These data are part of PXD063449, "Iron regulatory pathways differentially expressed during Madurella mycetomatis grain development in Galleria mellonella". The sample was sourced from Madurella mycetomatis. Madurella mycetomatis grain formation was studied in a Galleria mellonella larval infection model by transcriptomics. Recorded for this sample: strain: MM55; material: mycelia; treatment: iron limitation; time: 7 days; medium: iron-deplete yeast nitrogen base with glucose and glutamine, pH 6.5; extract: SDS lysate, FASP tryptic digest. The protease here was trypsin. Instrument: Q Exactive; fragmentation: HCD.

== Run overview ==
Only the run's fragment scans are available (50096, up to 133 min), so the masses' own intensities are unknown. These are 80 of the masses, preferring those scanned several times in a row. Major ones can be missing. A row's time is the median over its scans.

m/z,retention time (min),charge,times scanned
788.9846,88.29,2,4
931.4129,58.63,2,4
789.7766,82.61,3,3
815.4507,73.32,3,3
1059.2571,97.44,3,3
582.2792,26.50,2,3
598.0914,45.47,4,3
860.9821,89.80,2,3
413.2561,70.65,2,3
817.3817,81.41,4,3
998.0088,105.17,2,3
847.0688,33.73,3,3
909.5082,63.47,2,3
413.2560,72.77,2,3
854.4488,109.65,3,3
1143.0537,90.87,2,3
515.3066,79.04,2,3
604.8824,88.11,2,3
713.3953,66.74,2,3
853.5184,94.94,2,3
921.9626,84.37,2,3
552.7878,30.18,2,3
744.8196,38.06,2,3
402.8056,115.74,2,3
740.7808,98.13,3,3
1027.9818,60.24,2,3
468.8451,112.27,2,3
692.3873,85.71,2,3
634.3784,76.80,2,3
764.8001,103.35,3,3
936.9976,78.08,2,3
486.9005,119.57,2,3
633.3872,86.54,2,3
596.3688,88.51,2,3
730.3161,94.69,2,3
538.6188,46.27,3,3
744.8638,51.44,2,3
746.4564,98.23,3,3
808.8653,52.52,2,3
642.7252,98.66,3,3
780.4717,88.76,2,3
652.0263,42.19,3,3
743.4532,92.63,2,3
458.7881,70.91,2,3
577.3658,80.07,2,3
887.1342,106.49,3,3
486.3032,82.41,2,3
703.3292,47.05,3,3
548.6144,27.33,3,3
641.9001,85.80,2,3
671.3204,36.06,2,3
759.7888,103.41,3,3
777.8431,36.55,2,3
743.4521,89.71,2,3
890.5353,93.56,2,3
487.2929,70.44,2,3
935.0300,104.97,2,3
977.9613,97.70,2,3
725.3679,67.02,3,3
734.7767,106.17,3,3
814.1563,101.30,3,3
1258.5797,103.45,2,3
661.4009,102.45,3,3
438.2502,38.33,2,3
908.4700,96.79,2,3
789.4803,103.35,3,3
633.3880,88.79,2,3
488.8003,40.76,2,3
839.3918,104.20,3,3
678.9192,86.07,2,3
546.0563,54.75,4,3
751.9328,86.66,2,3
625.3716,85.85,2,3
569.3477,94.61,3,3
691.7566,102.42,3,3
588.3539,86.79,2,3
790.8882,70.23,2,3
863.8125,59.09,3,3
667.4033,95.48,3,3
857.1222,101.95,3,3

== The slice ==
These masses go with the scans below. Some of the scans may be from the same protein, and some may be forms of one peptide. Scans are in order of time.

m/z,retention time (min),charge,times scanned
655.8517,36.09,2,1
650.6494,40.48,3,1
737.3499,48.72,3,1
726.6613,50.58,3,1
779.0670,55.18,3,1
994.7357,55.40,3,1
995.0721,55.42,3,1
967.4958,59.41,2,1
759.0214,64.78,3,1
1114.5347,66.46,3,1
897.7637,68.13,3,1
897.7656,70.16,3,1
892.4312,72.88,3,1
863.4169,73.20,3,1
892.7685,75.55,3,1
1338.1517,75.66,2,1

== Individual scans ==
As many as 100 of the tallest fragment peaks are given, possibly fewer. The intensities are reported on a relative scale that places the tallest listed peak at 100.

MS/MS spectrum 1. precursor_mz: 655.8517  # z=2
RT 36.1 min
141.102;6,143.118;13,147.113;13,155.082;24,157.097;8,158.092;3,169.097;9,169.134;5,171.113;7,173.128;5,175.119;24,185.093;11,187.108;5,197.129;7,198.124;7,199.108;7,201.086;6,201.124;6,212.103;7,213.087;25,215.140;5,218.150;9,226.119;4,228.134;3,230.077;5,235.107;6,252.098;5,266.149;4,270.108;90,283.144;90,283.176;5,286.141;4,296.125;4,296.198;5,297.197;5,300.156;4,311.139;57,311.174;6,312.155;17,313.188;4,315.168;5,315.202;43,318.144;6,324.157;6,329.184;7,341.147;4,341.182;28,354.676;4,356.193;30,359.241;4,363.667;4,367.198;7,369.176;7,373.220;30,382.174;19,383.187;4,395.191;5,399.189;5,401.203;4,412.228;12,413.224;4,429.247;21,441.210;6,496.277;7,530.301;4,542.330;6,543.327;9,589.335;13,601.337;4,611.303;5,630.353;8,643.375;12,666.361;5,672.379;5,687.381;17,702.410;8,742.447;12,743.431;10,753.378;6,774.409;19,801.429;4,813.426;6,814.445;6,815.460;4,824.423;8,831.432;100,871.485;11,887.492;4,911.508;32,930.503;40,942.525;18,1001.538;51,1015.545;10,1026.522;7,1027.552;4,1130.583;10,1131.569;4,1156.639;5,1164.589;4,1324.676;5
Annotation:
y1: 147.11
y2: 218.15
y3: 315.20
y4: 429.25
y5: 542.33
y6: 643.38
y7: 742.45
y8: 871.49
y9: 942.53
b2: 155.08
b3: 270.11
b4: 369.18
b12: 1164.59
y2-NH3: 201.12
y6-H2O^2: 313.19
b3-H2O: 252.10
a4: 341.18
DVA internal: 286.14
VAE internal: 300.16
PDV internal: 312.16
TLN internal: 329.18
AEVT internal: 401.20
PDVAEV internal: 611.30
Best match: GPDVAEVTLNPAK
Conf.: almost certain
Also possible: none in contention
Protein: Elongation factor 1-beta (MMYC01_202552, A0A175W804)

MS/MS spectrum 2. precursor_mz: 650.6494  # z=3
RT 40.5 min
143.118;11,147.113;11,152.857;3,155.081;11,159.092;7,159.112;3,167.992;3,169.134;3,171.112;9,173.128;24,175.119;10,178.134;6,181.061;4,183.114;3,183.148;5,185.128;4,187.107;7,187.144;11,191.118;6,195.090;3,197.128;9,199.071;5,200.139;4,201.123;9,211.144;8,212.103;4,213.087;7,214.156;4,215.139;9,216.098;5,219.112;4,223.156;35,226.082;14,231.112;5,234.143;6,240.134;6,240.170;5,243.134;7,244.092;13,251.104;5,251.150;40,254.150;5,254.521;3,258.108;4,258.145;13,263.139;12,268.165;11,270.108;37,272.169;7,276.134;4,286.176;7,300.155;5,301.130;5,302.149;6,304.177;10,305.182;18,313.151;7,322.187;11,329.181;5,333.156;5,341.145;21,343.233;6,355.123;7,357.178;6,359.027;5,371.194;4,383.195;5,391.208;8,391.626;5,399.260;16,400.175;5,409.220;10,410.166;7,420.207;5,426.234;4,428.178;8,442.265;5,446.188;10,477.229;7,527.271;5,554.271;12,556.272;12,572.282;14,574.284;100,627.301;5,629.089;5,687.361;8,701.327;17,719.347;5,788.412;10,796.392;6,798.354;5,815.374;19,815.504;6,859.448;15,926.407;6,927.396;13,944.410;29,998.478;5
Annotation:
y1: 147.11
y2: 234.14
y3: 305.18
y4: 420.21
y5: 477.23
y6: 574.28
y7: 687.36
y8: 788.41
y9: 859.45
b2: 251.15
b3: 322.19
b4: 409.22
b5: 572.28
b6: 701.33
b7: 815.37
b8: 944.41
y6-H2O: 556.27
b3-H2O: 304.18
b4-H2O: 391.21
b5-H2O: 554.27
b7-NH3: 798.35
b8-H2O: 926.41
b8-NH3: 927.40
a2: 223.16
PG internal: 155.08
LP-CO internal: 183.15
IA internal: 185.13
TL-CO internal: 187.14
FA-CO internal: 191.12
TL-H2O internal: 197.13
LP internal: 211.14
TL internal: 215.14
EN-CO internal: 216.10
FA internal: 219.11
EN-H2O internal: 226.08
EN internal: 244.09
SY internal: 251.10
LPG internal: 268.17
PGD internal: 270.11
ATL internal: 286.18
PGDA internal: 341.15
LPGD internal: 383.20
PGDAS internal: 428.18
Best match: HIASYENEFATLPGDASK
Conf.: highly likely
Also possible: none in contention
Protein: Elongation factor 1-beta (MMYC01_202552, A0A175W804)

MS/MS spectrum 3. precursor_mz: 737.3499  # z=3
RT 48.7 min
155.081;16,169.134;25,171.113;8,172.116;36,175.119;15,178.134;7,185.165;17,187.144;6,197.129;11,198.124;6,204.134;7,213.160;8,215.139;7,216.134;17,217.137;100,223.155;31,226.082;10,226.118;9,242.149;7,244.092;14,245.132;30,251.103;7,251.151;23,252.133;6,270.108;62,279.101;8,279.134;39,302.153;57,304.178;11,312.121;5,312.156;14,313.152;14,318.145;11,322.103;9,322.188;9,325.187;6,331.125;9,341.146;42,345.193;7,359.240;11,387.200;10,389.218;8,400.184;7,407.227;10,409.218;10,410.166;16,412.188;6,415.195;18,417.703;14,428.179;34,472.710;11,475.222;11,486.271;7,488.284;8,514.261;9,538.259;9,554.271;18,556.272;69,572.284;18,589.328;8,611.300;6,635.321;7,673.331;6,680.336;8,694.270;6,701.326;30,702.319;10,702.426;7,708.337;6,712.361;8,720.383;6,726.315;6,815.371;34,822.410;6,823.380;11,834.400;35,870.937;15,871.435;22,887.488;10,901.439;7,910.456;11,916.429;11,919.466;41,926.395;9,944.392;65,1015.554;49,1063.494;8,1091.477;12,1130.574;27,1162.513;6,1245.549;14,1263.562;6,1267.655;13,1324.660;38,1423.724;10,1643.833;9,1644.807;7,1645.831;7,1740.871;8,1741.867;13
Relative to scan 2, the neutral mass is about 260.10 Da heavier. The peaks in common include scan 2's b2, b3, b4, b5, b6 and b7. Shifted by that mass: that scan's y6 to 834.40 (y8 here).
Annotation:
y2: 279.13
y3: 407.23
y8: 834.40
y8^2: 417.70
b2: 251.15
b3: 322.19
b4: 409.22
b5: 572.28
b6: 701.33
b7: 815.37
b8^2: 472.71
b9: 1091.48
b10: 1162.51
b11: 1263.56
b15^2: 823.38
y3-H2O: 389.22
b3-H2O: 304.18
b5-H2O: 554.27
b8-H2O: 926.40
b11-H2O: 1245.55
a2: 223.16
a6: 673.33
GDA internal: 244.09
PGD internal: 270.11
GDAS internal: 331.13
PGDA internal: 341.15
PGDAS internal: 428.18
PGDASK internal: 556.27
Best match: HIASYENEFATLPGDASKPY
Conf.: almost certain
Also possible: none in contention
Protein: Elongation factor 1-beta (MMYC01_202552, A0A175W804)

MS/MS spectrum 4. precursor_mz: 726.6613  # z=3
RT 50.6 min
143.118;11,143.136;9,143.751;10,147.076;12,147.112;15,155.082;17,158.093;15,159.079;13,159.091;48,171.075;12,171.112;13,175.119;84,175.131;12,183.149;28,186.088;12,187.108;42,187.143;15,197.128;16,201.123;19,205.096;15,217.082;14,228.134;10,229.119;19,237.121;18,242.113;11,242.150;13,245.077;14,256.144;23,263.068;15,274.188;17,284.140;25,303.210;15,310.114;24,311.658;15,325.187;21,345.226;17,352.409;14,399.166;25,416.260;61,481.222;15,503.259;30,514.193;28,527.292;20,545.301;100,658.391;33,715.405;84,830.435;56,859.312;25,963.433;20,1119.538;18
Annotation:
y1: 175.12
y2: 274.19
y3: 345.23
y4: 416.26
y5: 545.30
y6: 658.39
y7: 715.41
y8: 830.44
y1-NH3: 158.09
y5-H2O: 527.29
b3-H2O: 325.19
a2: 187.11
GL-CO internal: 143.12
GL internal: 171.11
TD internal: 217.08
AAV internal: 242.15
DE internal: 245.08
PW-CO internal: 256.14
DM[+15.9949] internal: 263.07
PW internal: 284.14
PWD internal: 399.17
PWDD internal: 514.19
immonium W: 159.09
Best match: DVKPWDDETDM[+15.9949]DGLEAAVR
Conf.: highly likely
Also possible: none in contention
Protein: Elongation factor 1-beta (MMYC01_202552, A0A175W804)

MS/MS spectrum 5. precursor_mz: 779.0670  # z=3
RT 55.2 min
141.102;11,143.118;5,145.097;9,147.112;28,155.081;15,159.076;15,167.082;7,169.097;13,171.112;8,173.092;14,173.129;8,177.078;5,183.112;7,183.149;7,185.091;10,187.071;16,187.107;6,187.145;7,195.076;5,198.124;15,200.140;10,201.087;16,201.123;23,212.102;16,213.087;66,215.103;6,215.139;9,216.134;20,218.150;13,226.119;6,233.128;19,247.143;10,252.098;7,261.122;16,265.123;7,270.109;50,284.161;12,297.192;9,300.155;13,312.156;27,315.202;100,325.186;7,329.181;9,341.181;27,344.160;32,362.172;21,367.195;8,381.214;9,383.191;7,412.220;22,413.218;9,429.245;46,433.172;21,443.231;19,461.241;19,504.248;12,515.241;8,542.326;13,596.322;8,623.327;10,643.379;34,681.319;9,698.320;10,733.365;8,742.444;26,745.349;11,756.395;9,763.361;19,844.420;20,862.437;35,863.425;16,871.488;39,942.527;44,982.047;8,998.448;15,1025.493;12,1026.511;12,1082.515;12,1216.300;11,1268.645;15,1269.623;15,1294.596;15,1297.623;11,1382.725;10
Relative to scan 1, the neutral mass is about 1024.49 Da heavier. Shared peaks include scan 1's y2, y3, y4, y5, y6, y7, y8 and y9. Moved by the same mass: that scan's b3 to 1294.60 (b12 here).
Annotation:
y1: 147.11
y2: 218.15
y3: 315.20
y4: 429.25
y5: 542.33
y6: 643.38
y7: 742.44
y8: 871.49
y9: 942.53
b2: 187.07
b7: 763.36
b8: 862.44
b9: 1025.49
b10: 1082.52
b12: 1294.60
y2-H2O: 200.14
y2-NH3: 201.12
y3-H2O: 297.19
y4-NH3: 412.22
b7-H2O: 745.35
b8-H2O: 844.42
b9-H2O^2: 504.25
a2: 159.08
GPD internal: 270.11
VAE internal: 300.16
PDV internal: 312.16
LNP internal: 325.19
TLN internal: 329.18
PYT-H2O internal: 344.16
PYT internal: 362.17
PDVA internal: 383.19
YGPD internal: 433.17
PYTV internal: 461.24
Best match: DASKPYTVYGPDVAEVTLNPAK
Conf.: almost certain
Also possible: none in contention
Protein: Elongation factor 1-beta (MMYC01_202552, A0A175W804)

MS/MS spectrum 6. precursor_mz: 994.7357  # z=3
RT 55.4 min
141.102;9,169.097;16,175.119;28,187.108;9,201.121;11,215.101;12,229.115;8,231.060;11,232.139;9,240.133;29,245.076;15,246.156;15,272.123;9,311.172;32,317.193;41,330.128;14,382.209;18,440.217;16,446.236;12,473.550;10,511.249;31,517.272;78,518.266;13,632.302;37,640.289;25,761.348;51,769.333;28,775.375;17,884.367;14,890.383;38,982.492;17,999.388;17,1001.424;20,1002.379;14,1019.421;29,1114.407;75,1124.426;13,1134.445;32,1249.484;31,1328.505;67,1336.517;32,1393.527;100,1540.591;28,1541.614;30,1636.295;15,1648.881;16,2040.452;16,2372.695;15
Annotation:
y1: 175.12
y2: 246.16
y3: 317.19
y4: 446.24
y5: 517.27
y6: 632.30
y7: 761.35
y8: 890.38
y9: 1019.42
y10: 1134.45
y11: 1249.48
y12: 1336.52
y13: 1393.53
y14: 1540.59
b2: 169.10
b3: 240.13
b4: 311.17
b5: 382.21
b6: 511.25
b7: 640.29
b8: 769.33
b9: 884.37
b10: 999.39
b11: 1114.41
b13: 1328.51
y9-H2O: 1001.42
a2: 141.10
DV-CO internal: 187.11
DV internal: 215.10
DD internal: 231.06
ED internal: 245.08
AAE internal: 272.12
AEE internal: 330.13
Best match: APAAAEEEDDDVDLFGSDDEEEDAEAAR selected as M+1
Conf.: almost certain
Also possible: none in contention
Protein: Elongation factor 1-beta (MMYC01_202552, A0A175W804)

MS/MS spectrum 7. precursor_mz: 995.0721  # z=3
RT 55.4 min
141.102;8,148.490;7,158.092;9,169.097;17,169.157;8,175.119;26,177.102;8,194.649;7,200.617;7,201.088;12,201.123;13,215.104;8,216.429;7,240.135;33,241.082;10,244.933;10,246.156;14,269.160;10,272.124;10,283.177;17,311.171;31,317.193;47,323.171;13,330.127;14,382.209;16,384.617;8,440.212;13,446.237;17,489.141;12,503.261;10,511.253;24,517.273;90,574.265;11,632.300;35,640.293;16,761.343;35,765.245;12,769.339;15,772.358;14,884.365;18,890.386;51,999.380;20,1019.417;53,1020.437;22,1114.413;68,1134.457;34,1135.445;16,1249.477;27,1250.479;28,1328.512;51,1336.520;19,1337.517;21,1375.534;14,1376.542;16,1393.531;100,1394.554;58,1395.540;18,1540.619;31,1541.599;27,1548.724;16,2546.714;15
Annotation:
y1: 175.12
y2: 246.16
y3: 317.19
y4: 446.24
y5: 517.27
y6: 632.30
y7: 761.34
y8: 890.39
y10: 1134.46
y11: 1249.48
y12: 1336.52
y13: 1393.53
y14: 1540.62
b2: 169.10
b3: 240.14
b4: 311.17
b5: 382.21
b6: 511.25
b7: 640.29
b8: 769.34
b9: 884.37
b11: 1114.41
b13: 1328.51
y1-NH3: 158.09
y13-H2O: 1375.53
a2: 141.10
a4: 283.18
AE internal: 201.09
DV internal: 215.10
AAE internal: 272.12
PAAAE internal: 440.21
y11 iso1: 1250.48
y12 iso1: 1337.52
y13-H2O iso1: 1376.54
Best match: APAAAEEEDDDVDLFGSDDEEEDAEAAR selected as M+2
Conf.: almost certain
Also possible: none in contention
Protein: Elongation factor 1-beta (MMYC01_202552, A0A175W804)

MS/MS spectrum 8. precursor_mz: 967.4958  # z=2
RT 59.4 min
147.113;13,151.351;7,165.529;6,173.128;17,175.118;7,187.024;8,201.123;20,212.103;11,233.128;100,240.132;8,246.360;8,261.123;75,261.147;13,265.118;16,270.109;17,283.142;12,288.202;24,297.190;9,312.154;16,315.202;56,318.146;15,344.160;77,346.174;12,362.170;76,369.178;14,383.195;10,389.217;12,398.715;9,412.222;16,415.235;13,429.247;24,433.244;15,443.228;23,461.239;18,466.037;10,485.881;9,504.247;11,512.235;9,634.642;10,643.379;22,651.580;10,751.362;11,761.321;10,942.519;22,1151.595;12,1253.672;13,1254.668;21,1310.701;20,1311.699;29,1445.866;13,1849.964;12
Relative to scan 5, this peptide measures about 401.20 Da lighter. The peaks in common include scan 5's y1, y3, y4, y6 and y9. Moved by the same mass: scan 5's b8 to 461.24 (b4 here).
Annotation:
y1: 147.11
y3: 315.20
y4: 429.25
y6: 643.38
y9: 942.52
y12: 1253.67
y13: 1310.70
b2: 261.12
b3: 362.17
b4: 461.24
y2-NH3: 201.12
y3-H2O: 297.19
y4-NH3: 412.22
b3-H2O: 344.16
b4-H2O: 443.23
a2: 233.13
a4: 433.24
NP internal: 212.10
YT internal: 265.12
GPD internal: 270.11
NPA internal: 283.14
PDV internal: 312.15
YGP internal: 318.15
GPDV internal: 369.18
PDVA internal: 383.20
PDVAE internal: 512.24
y13 iso1: 1311.70
Best match: PYTVYGPDVAEVTLNPAK
Conf.: almost certain
Also possible: none in contention
Protein: Elongation factor 1-beta (MMYC01_202552, A0A175W804)

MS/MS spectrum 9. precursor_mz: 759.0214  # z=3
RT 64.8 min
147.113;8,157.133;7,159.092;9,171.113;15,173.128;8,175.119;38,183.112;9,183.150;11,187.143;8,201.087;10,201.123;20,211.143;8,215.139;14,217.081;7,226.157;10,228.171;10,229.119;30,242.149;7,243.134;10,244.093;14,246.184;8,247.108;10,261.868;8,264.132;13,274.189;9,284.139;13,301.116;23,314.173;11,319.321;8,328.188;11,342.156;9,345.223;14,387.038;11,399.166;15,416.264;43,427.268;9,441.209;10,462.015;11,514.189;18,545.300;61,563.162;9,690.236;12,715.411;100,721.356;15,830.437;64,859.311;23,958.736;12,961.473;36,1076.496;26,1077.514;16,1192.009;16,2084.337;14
Compared with scan 4, this peptide measures about 97.08 Da heavier. The peaks in common include scan 4's y1, y2, y3, y4, y5, y7 and y8.
Annotation:
y1: 175.12
y2: 274.19
y3: 345.22
y4: 416.26
y5: 545.30
y7: 715.41
y8: 830.44
y9: 961.47
y10: 1076.50
b2: 229.12
b3: 328.19
a2: 201.12
GL internal: 171.11
EA internal: 201.09
LE-CO internal: 215.14
TD internal: 217.08
KP internal: 226.16
VK internal: 228.17
AAV internal: 242.15
LE internal: 243.13
PW internal: 284.14
LEA internal: 314.17
PWD internal: 399.17
PWDD internal: 514.19
immonium W: 159.09
Best match: LDVKPWDDETDMDGLEAAVR
Conf.: almost certain
Also possible: none in contention
Protein: Elongation factor 1-beta (MMYC01_202552, A0A175W804)

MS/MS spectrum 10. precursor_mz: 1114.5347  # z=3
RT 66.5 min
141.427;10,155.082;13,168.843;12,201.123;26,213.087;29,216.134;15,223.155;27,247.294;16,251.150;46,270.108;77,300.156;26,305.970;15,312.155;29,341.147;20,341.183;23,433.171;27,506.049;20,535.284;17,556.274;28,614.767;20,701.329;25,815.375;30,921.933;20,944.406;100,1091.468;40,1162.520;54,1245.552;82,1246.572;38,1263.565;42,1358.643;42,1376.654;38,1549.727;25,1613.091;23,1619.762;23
Compared with scan 3, this peptide measures about 1131.55 Da heavier. Recurring here: that scan's b2, b6, b7, b9, b10 and b11.
Annotation:
b2: 251.15
b6: 701.33
b7: 815.38
b8: 944.41
b9: 1091.47
b10: 1162.52
b11: 1263.57
b12: 1376.65
y2-H2O: 201.12
b11-H2O: 1245.55
b12-H2O: 1358.64
a2: 223.16
PG internal: 155.08
PD internal: 213.09
SK internal: 216.13
PGD internal: 270.11
VAE internal: 300.16
PDV internal: 312.16
PGDA internal: 341.15
YGPD internal: 433.17
PGDASK internal: 556.27
Best match: HIASYENEFATLPGDASKPYTVYGPDVAEVT
Conf.: highly likely
Also possible: none in contention
Protein: Elongation factor 1-beta (MMYC01_202552, A0A175W804)

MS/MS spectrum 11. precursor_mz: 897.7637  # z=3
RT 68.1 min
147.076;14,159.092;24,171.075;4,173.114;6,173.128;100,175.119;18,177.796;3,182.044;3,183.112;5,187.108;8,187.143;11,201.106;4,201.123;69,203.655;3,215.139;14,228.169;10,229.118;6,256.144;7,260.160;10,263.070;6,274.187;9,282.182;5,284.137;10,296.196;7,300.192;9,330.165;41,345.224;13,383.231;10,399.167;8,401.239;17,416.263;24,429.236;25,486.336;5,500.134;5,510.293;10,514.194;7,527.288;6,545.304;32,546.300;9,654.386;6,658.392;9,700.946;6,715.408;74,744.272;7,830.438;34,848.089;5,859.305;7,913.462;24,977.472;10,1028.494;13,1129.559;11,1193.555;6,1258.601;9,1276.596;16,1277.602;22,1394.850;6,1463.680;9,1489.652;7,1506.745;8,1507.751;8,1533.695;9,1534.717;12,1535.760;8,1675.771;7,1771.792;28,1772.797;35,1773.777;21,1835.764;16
Compared with scan 4, this peptide measures about 513.31 Da heavier. Recurring here: scan 4's y1, y2, y3, y4, y5, y6, y7 and y8.
Annotation:
y1: 175.12
y2: 274.19
y3: 345.22
y3^2: 173.11
y4: 416.26
y5: 545.30
y6: 658.39
y7: 715.41
y8: 830.44
y9: 977.47
y11: 1193.56
y16: 1835.76
b2: 201.12
b3: 300.19
b4: 401.24
y5-H2O: 527.29
y10-CH4SO: 1028.49
b2-H2O: 183.11
b3-H2O: 282.18
b4-H2O: 383.23
a2: 173.13
TL-CO internal: 187.14
TL internal: 215.14
VK internal: 228.17
LD internal: 229.12
PW-CO internal: 256.14
DM[+15.9949] internal: 263.07
PW internal: 284.14
TLD internal: 330.17
PWD internal: 399.17
VTLD internal: 429.24
PWDD internal: 514.19
immonium W: 159.09
Best match: SIVTLDVKPWDDETDM[+15.9949]DGLEAAVR
Conf.: almost certain
Also possible: none in contention
Protein: Elongation factor 1-beta (MMYC01_202552, A0A175W804)

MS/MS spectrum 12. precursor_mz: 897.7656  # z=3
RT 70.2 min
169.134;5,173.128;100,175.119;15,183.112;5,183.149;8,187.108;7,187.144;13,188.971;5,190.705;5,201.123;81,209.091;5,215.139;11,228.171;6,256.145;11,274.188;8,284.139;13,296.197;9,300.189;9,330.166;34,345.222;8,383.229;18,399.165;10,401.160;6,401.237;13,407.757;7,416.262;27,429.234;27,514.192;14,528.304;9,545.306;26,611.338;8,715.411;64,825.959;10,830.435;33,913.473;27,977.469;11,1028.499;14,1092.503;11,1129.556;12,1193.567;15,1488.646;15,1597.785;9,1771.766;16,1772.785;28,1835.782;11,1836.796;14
Same precursor as scan 11, but 2 min later. Recurring here: that scan's y3, y4, y5, y7, y8, y9, y11 and y16.
Annotation:
y1: 175.12
y2: 274.19
y3: 345.22
y4: 416.26
y5: 545.31
y7: 715.41
y8: 830.44
y9: 977.47
y10: 1092.50
y11: 1193.57
y16: 1835.78
b2: 201.12
b3: 300.19
b4: 401.24
y9-CH4SO: 913.47
y10-CH4SO: 1028.50
y11-CH4SO: 1129.56
y14-CH4SO: 1488.65
y16-CH4SO: 1771.77
b2-H2O: 183.11
b4-H2O: 383.23
b6-H2O: 611.34
a2: 173.13
TL-CO internal: 187.14
TL internal: 215.14
VK internal: 228.17
PW-CO internal: 256.15
PW internal: 284.14
TLD internal: 330.17
PWD internal: 399.17
VTLD internal: 429.23
PWDD internal: 514.19
y16 iso1: 1836.80
Best match: SIVTLDVKPWDDETDM[+15.9949]DGLEAAVR
Conf.: almost certain
Also possible: none in contention
Protein: Elongation factor 1-beta (MMYC01_202552, A0A175W804)

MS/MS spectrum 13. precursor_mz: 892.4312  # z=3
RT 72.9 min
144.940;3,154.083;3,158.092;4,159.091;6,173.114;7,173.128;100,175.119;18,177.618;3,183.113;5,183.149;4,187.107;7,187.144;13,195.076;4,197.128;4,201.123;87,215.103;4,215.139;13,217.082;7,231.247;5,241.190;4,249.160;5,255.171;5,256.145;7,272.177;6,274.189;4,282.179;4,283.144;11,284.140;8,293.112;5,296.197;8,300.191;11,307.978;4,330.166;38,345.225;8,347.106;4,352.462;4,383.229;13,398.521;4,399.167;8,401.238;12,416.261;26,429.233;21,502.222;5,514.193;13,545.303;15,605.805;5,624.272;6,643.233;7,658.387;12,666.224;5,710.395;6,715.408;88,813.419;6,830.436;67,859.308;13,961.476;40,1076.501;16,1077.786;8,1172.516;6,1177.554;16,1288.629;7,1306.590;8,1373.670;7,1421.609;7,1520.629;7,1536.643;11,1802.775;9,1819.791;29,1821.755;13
Against scan 11, this peptide measures about 16.00 Da lighter. The peaks in common include scan 11's y2, y3, y3^2, y4, y5, y6, y7 and y8. Shifted by that mass: scan 11's y9 to 961.48, y11 to 1177.55, y16 to 1819.79.
Annotation:
y1: 175.12
y2: 274.19
y3: 345.23
y3^2: 173.11
y4: 416.26
y5: 545.30
y6: 658.39
y7: 715.41
y8: 830.44
y9: 961.48
y10: 1076.50
y11: 1177.55
y12: 1306.59
y13: 1421.61
y14: 1536.64
y16: 1819.79
b2: 201.12
b3: 300.19
b4: 401.24
y1-NH3: 158.09
b2-H2O: 183.11
b3-H2O: 282.18
b4-H2O: 383.23
a2: 173.13
DV-CO internal: 187.11
TL-CO internal: 187.14
TL-H2O internal: 197.13
DV internal: 215.10
TL internal: 215.14
TD internal: 217.08
PW-CO internal: 256.15
PW internal: 284.14
TLD internal: 330.17
PWD internal: 399.17
VTLD internal: 429.23
PWDD internal: 514.19
PWDDE internal: 643.23
immonium W: 159.09
Best match: SIVTLDVKPWDDETDMDGLEAAVR
Conf.: almost certain
Also possible: none in contention
Protein: Elongation factor 1-beta (MMYC01_202552, A0A175W804)

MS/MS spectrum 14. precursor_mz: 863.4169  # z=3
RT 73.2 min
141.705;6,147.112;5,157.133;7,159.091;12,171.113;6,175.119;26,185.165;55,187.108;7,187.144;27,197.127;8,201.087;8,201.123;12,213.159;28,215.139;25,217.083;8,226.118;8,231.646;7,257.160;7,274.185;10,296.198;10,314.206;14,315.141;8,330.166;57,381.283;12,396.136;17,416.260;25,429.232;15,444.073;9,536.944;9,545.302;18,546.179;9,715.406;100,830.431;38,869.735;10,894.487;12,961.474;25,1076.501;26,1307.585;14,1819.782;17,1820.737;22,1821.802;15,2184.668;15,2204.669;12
Relative to scan 13, the neutral mass is about 87.04 Da lighter. Recurring here: that scan's y2, y4, y5, y7, y8, y9, y10 and y16.
Annotation:
y1: 175.12
y2: 274.19
y4: 416.26
y5: 545.30
y7: 715.41
y8: 830.43
y9: 961.47
y10: 1076.50
y16: 1819.78
b2: 213.16
b3: 314.21
y2-NH3: 257.16
b3-H2O: 296.20
a2: 185.17
GL internal: 171.11
TL-CO internal: 187.14
TL-H2O internal: 197.13
EA internal: 201.09
VT internal: 201.12
TL internal: 215.14
TD internal: 217.08
TLD internal: 330.17
VTLD internal: 429.23
WDDE internal: 546.18
immonium W: 159.09
Best match: IVTLDVKPWDDETDMDGLEAAVR
Conf.: highly likely
Also possible: none in contention
Protein: Elongation factor 1-beta (MMYC01_202552, A0A175W804)

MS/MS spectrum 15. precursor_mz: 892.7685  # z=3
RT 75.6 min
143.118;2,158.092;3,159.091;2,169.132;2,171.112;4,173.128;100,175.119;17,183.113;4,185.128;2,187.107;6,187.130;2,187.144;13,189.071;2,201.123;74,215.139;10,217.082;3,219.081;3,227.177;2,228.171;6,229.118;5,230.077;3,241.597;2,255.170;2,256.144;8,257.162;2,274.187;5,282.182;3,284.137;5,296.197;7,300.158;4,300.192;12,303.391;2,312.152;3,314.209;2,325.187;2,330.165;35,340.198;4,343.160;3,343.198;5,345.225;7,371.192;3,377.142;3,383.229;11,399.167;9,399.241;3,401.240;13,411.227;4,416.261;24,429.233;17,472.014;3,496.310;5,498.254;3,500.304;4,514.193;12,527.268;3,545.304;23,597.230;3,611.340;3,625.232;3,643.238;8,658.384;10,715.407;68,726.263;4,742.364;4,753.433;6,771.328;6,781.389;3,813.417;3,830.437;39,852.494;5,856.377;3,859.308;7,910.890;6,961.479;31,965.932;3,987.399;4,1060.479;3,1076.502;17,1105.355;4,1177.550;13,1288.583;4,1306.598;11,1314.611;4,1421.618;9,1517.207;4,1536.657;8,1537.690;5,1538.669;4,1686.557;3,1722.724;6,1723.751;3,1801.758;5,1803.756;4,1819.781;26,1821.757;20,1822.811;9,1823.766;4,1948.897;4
Annotation:
y1: 175.12
y2: 274.19
y3: 345.23
y4: 416.26
y5: 545.30
y6: 658.38
y7: 715.41
y8: 830.44
y9: 961.48
y10: 1076.50
y11: 1177.55
y12: 1306.60
y13: 1421.62
y14: 1536.66
y15: 1722.72
y16: 1819.78
b2: 201.12
b3: 300.19
b4: 401.24
y1-NH3: 158.09
y2-NH3: 257.16
y8-NH3: 813.42
y12-H2O: 1288.58
y16-H2O: 1801.76
y17-NH3^2: 965.93
b2-H2O: 183.11
b3-H2O: 282.18
b4-H2O: 383.23
b5-H2O: 496.31
b6-H2O: 611.34
a2: 173.13
GL-CO internal: 143.12
GL internal: 171.11
TL-CO internal: 187.14
TL internal: 215.14
TD internal: 217.08
VK internal: 228.17
LD internal: 229.12
PW-CO internal: 256.14
PW internal: 284.14
IVT-H2O internal: 296.20
GLE internal: 300.16
IVT internal: 314.21
TLD internal: 330.17
DVK internal: 343.20
GLEA internal: 371.19
PWD internal: 399.17
VTLD internal: 429.23
PWDD internal: 514.19
PWDDE internal: 643.24
immonium W: 159.09
Best match: SIVTLDVKPWDDETDMDGLEAAVR selected as M+1
Conf.: almost certain
Also possible: none in contention
Protein: Elongation factor 1-beta (MMYC01_202552, A0A175W804)

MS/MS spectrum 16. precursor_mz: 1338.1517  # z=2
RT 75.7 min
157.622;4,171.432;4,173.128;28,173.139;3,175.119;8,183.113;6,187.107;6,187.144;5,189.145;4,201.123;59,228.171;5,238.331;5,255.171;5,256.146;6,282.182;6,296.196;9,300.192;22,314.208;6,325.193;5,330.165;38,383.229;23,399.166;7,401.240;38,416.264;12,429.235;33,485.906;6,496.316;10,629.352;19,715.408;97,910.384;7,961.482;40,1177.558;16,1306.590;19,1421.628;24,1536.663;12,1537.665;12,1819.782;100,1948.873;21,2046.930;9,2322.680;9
The same neutral mass as scan 13, at another charge, but 3 min later. The peaks in common include scan 13's y4, y7, y9, y11, y12, y13, y14 and y16.
Annotation:
y1: 175.12
y4: 416.26
y7: 715.41
y9: 961.48
y11: 1177.56
y12: 1306.59
y13: 1421.63
y14: 1536.66
y16: 1819.78
y16^2: 910.38
y18: 2046.93
b2: 201.12
b3: 300.19
b4: 401.24
b6: 629.35
b2-H2O: 183.11
b3-H2O: 282.18
b4-H2O: 383.23
b5-H2O: 496.32
a2: 173.13
VK internal: 228.17
IVT-H2O internal: 296.20
IVT internal: 314.21
TLD internal: 330.17
PWD internal: 399.17
VTLD internal: 429.24
y14 iso1: 1537.67
Best match: SIVTLDVKPWDDETDMDGLEAAVR
Conf.: almost certain
Also possible: none in contention
Protein: Elongation factor 1-beta (MMYC01_202552, A0A175W804)

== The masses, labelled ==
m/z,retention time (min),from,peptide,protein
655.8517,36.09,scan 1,GPDVAEVTLNPAK,Elongation factor 1-beta (A0A175W804)
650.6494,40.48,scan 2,HIASYENEFATLPGDASK,Elongation factor 1-beta (A0A175W804)
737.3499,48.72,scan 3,HIASYENEFATLPGDASKPY,Elongation factor 1-beta (A0A175W804)
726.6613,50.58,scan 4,DVKPWDDETDM[+15.9949]DGLEAAVR,Elongation factor 1-beta (A0A175W804)
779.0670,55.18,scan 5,DASKPYTVYGPDVAEVTLNPAK,Elongation factor 1-beta (A0A175W804)
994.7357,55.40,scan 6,APAAAEEEDDDVDLFGSDDEEEDAEAAR selected as M+1,Elongation factor 1-beta (A0A175W804)
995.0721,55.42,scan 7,APAAAEEEDDDVDLFGSDDEEEDAEAAR selected as M+2,Elongation factor 1-beta (A0A175W804)
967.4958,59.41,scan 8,PYTVYGPDVAEVTLNPAK,Elongation factor 1-beta (A0A175W804)
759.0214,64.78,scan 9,LDVKPWDDETDMDGLEAAVR,Elongation factor 1-beta (A0A175W804)
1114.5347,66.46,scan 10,HIASYENEFATLPGDASKPYTVYGPDVAEVT,Elongation factor 1-beta (A0A175W804)
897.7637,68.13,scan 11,SIVTLDVKPWDDETDM[+15.9949]DGLEAAVR,Elongation factor 1-beta (A0A175W804)
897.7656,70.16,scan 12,SIVTLDVKPWDDETDM[+15.9949]DGLEAAVR,Elongation factor 1-beta (A0A175W804)
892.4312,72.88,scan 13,SIVTLDVKPWDDETDMDGLEAAVR,Elongation factor 1-beta (A0A175W804)
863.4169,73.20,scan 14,IVTLDVKPWDDETDMDGLEAAVR,Elongation factor 1-beta (A0A175W804)
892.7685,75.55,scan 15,SIVTLDVKPWDDETDMDGLEAAVR selected as M+1,Elongation factor 1-beta (A0A175W804)
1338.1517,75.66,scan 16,SIVTLDVKPWDDETDMDGLEAAVR,Elongation factor 1-beta (A0A175W804)

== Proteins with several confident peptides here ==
- Scans 1, 2, 3, 4, 5, 6, 7, 8, 9, 10, 11, 12, 13, 14, 15 and 16: 11 peptides of Elongation factor 1-beta (MMYC01_202552, A0A175W804). These scans cover residues 59-122 and 145-168 of its 230 residues.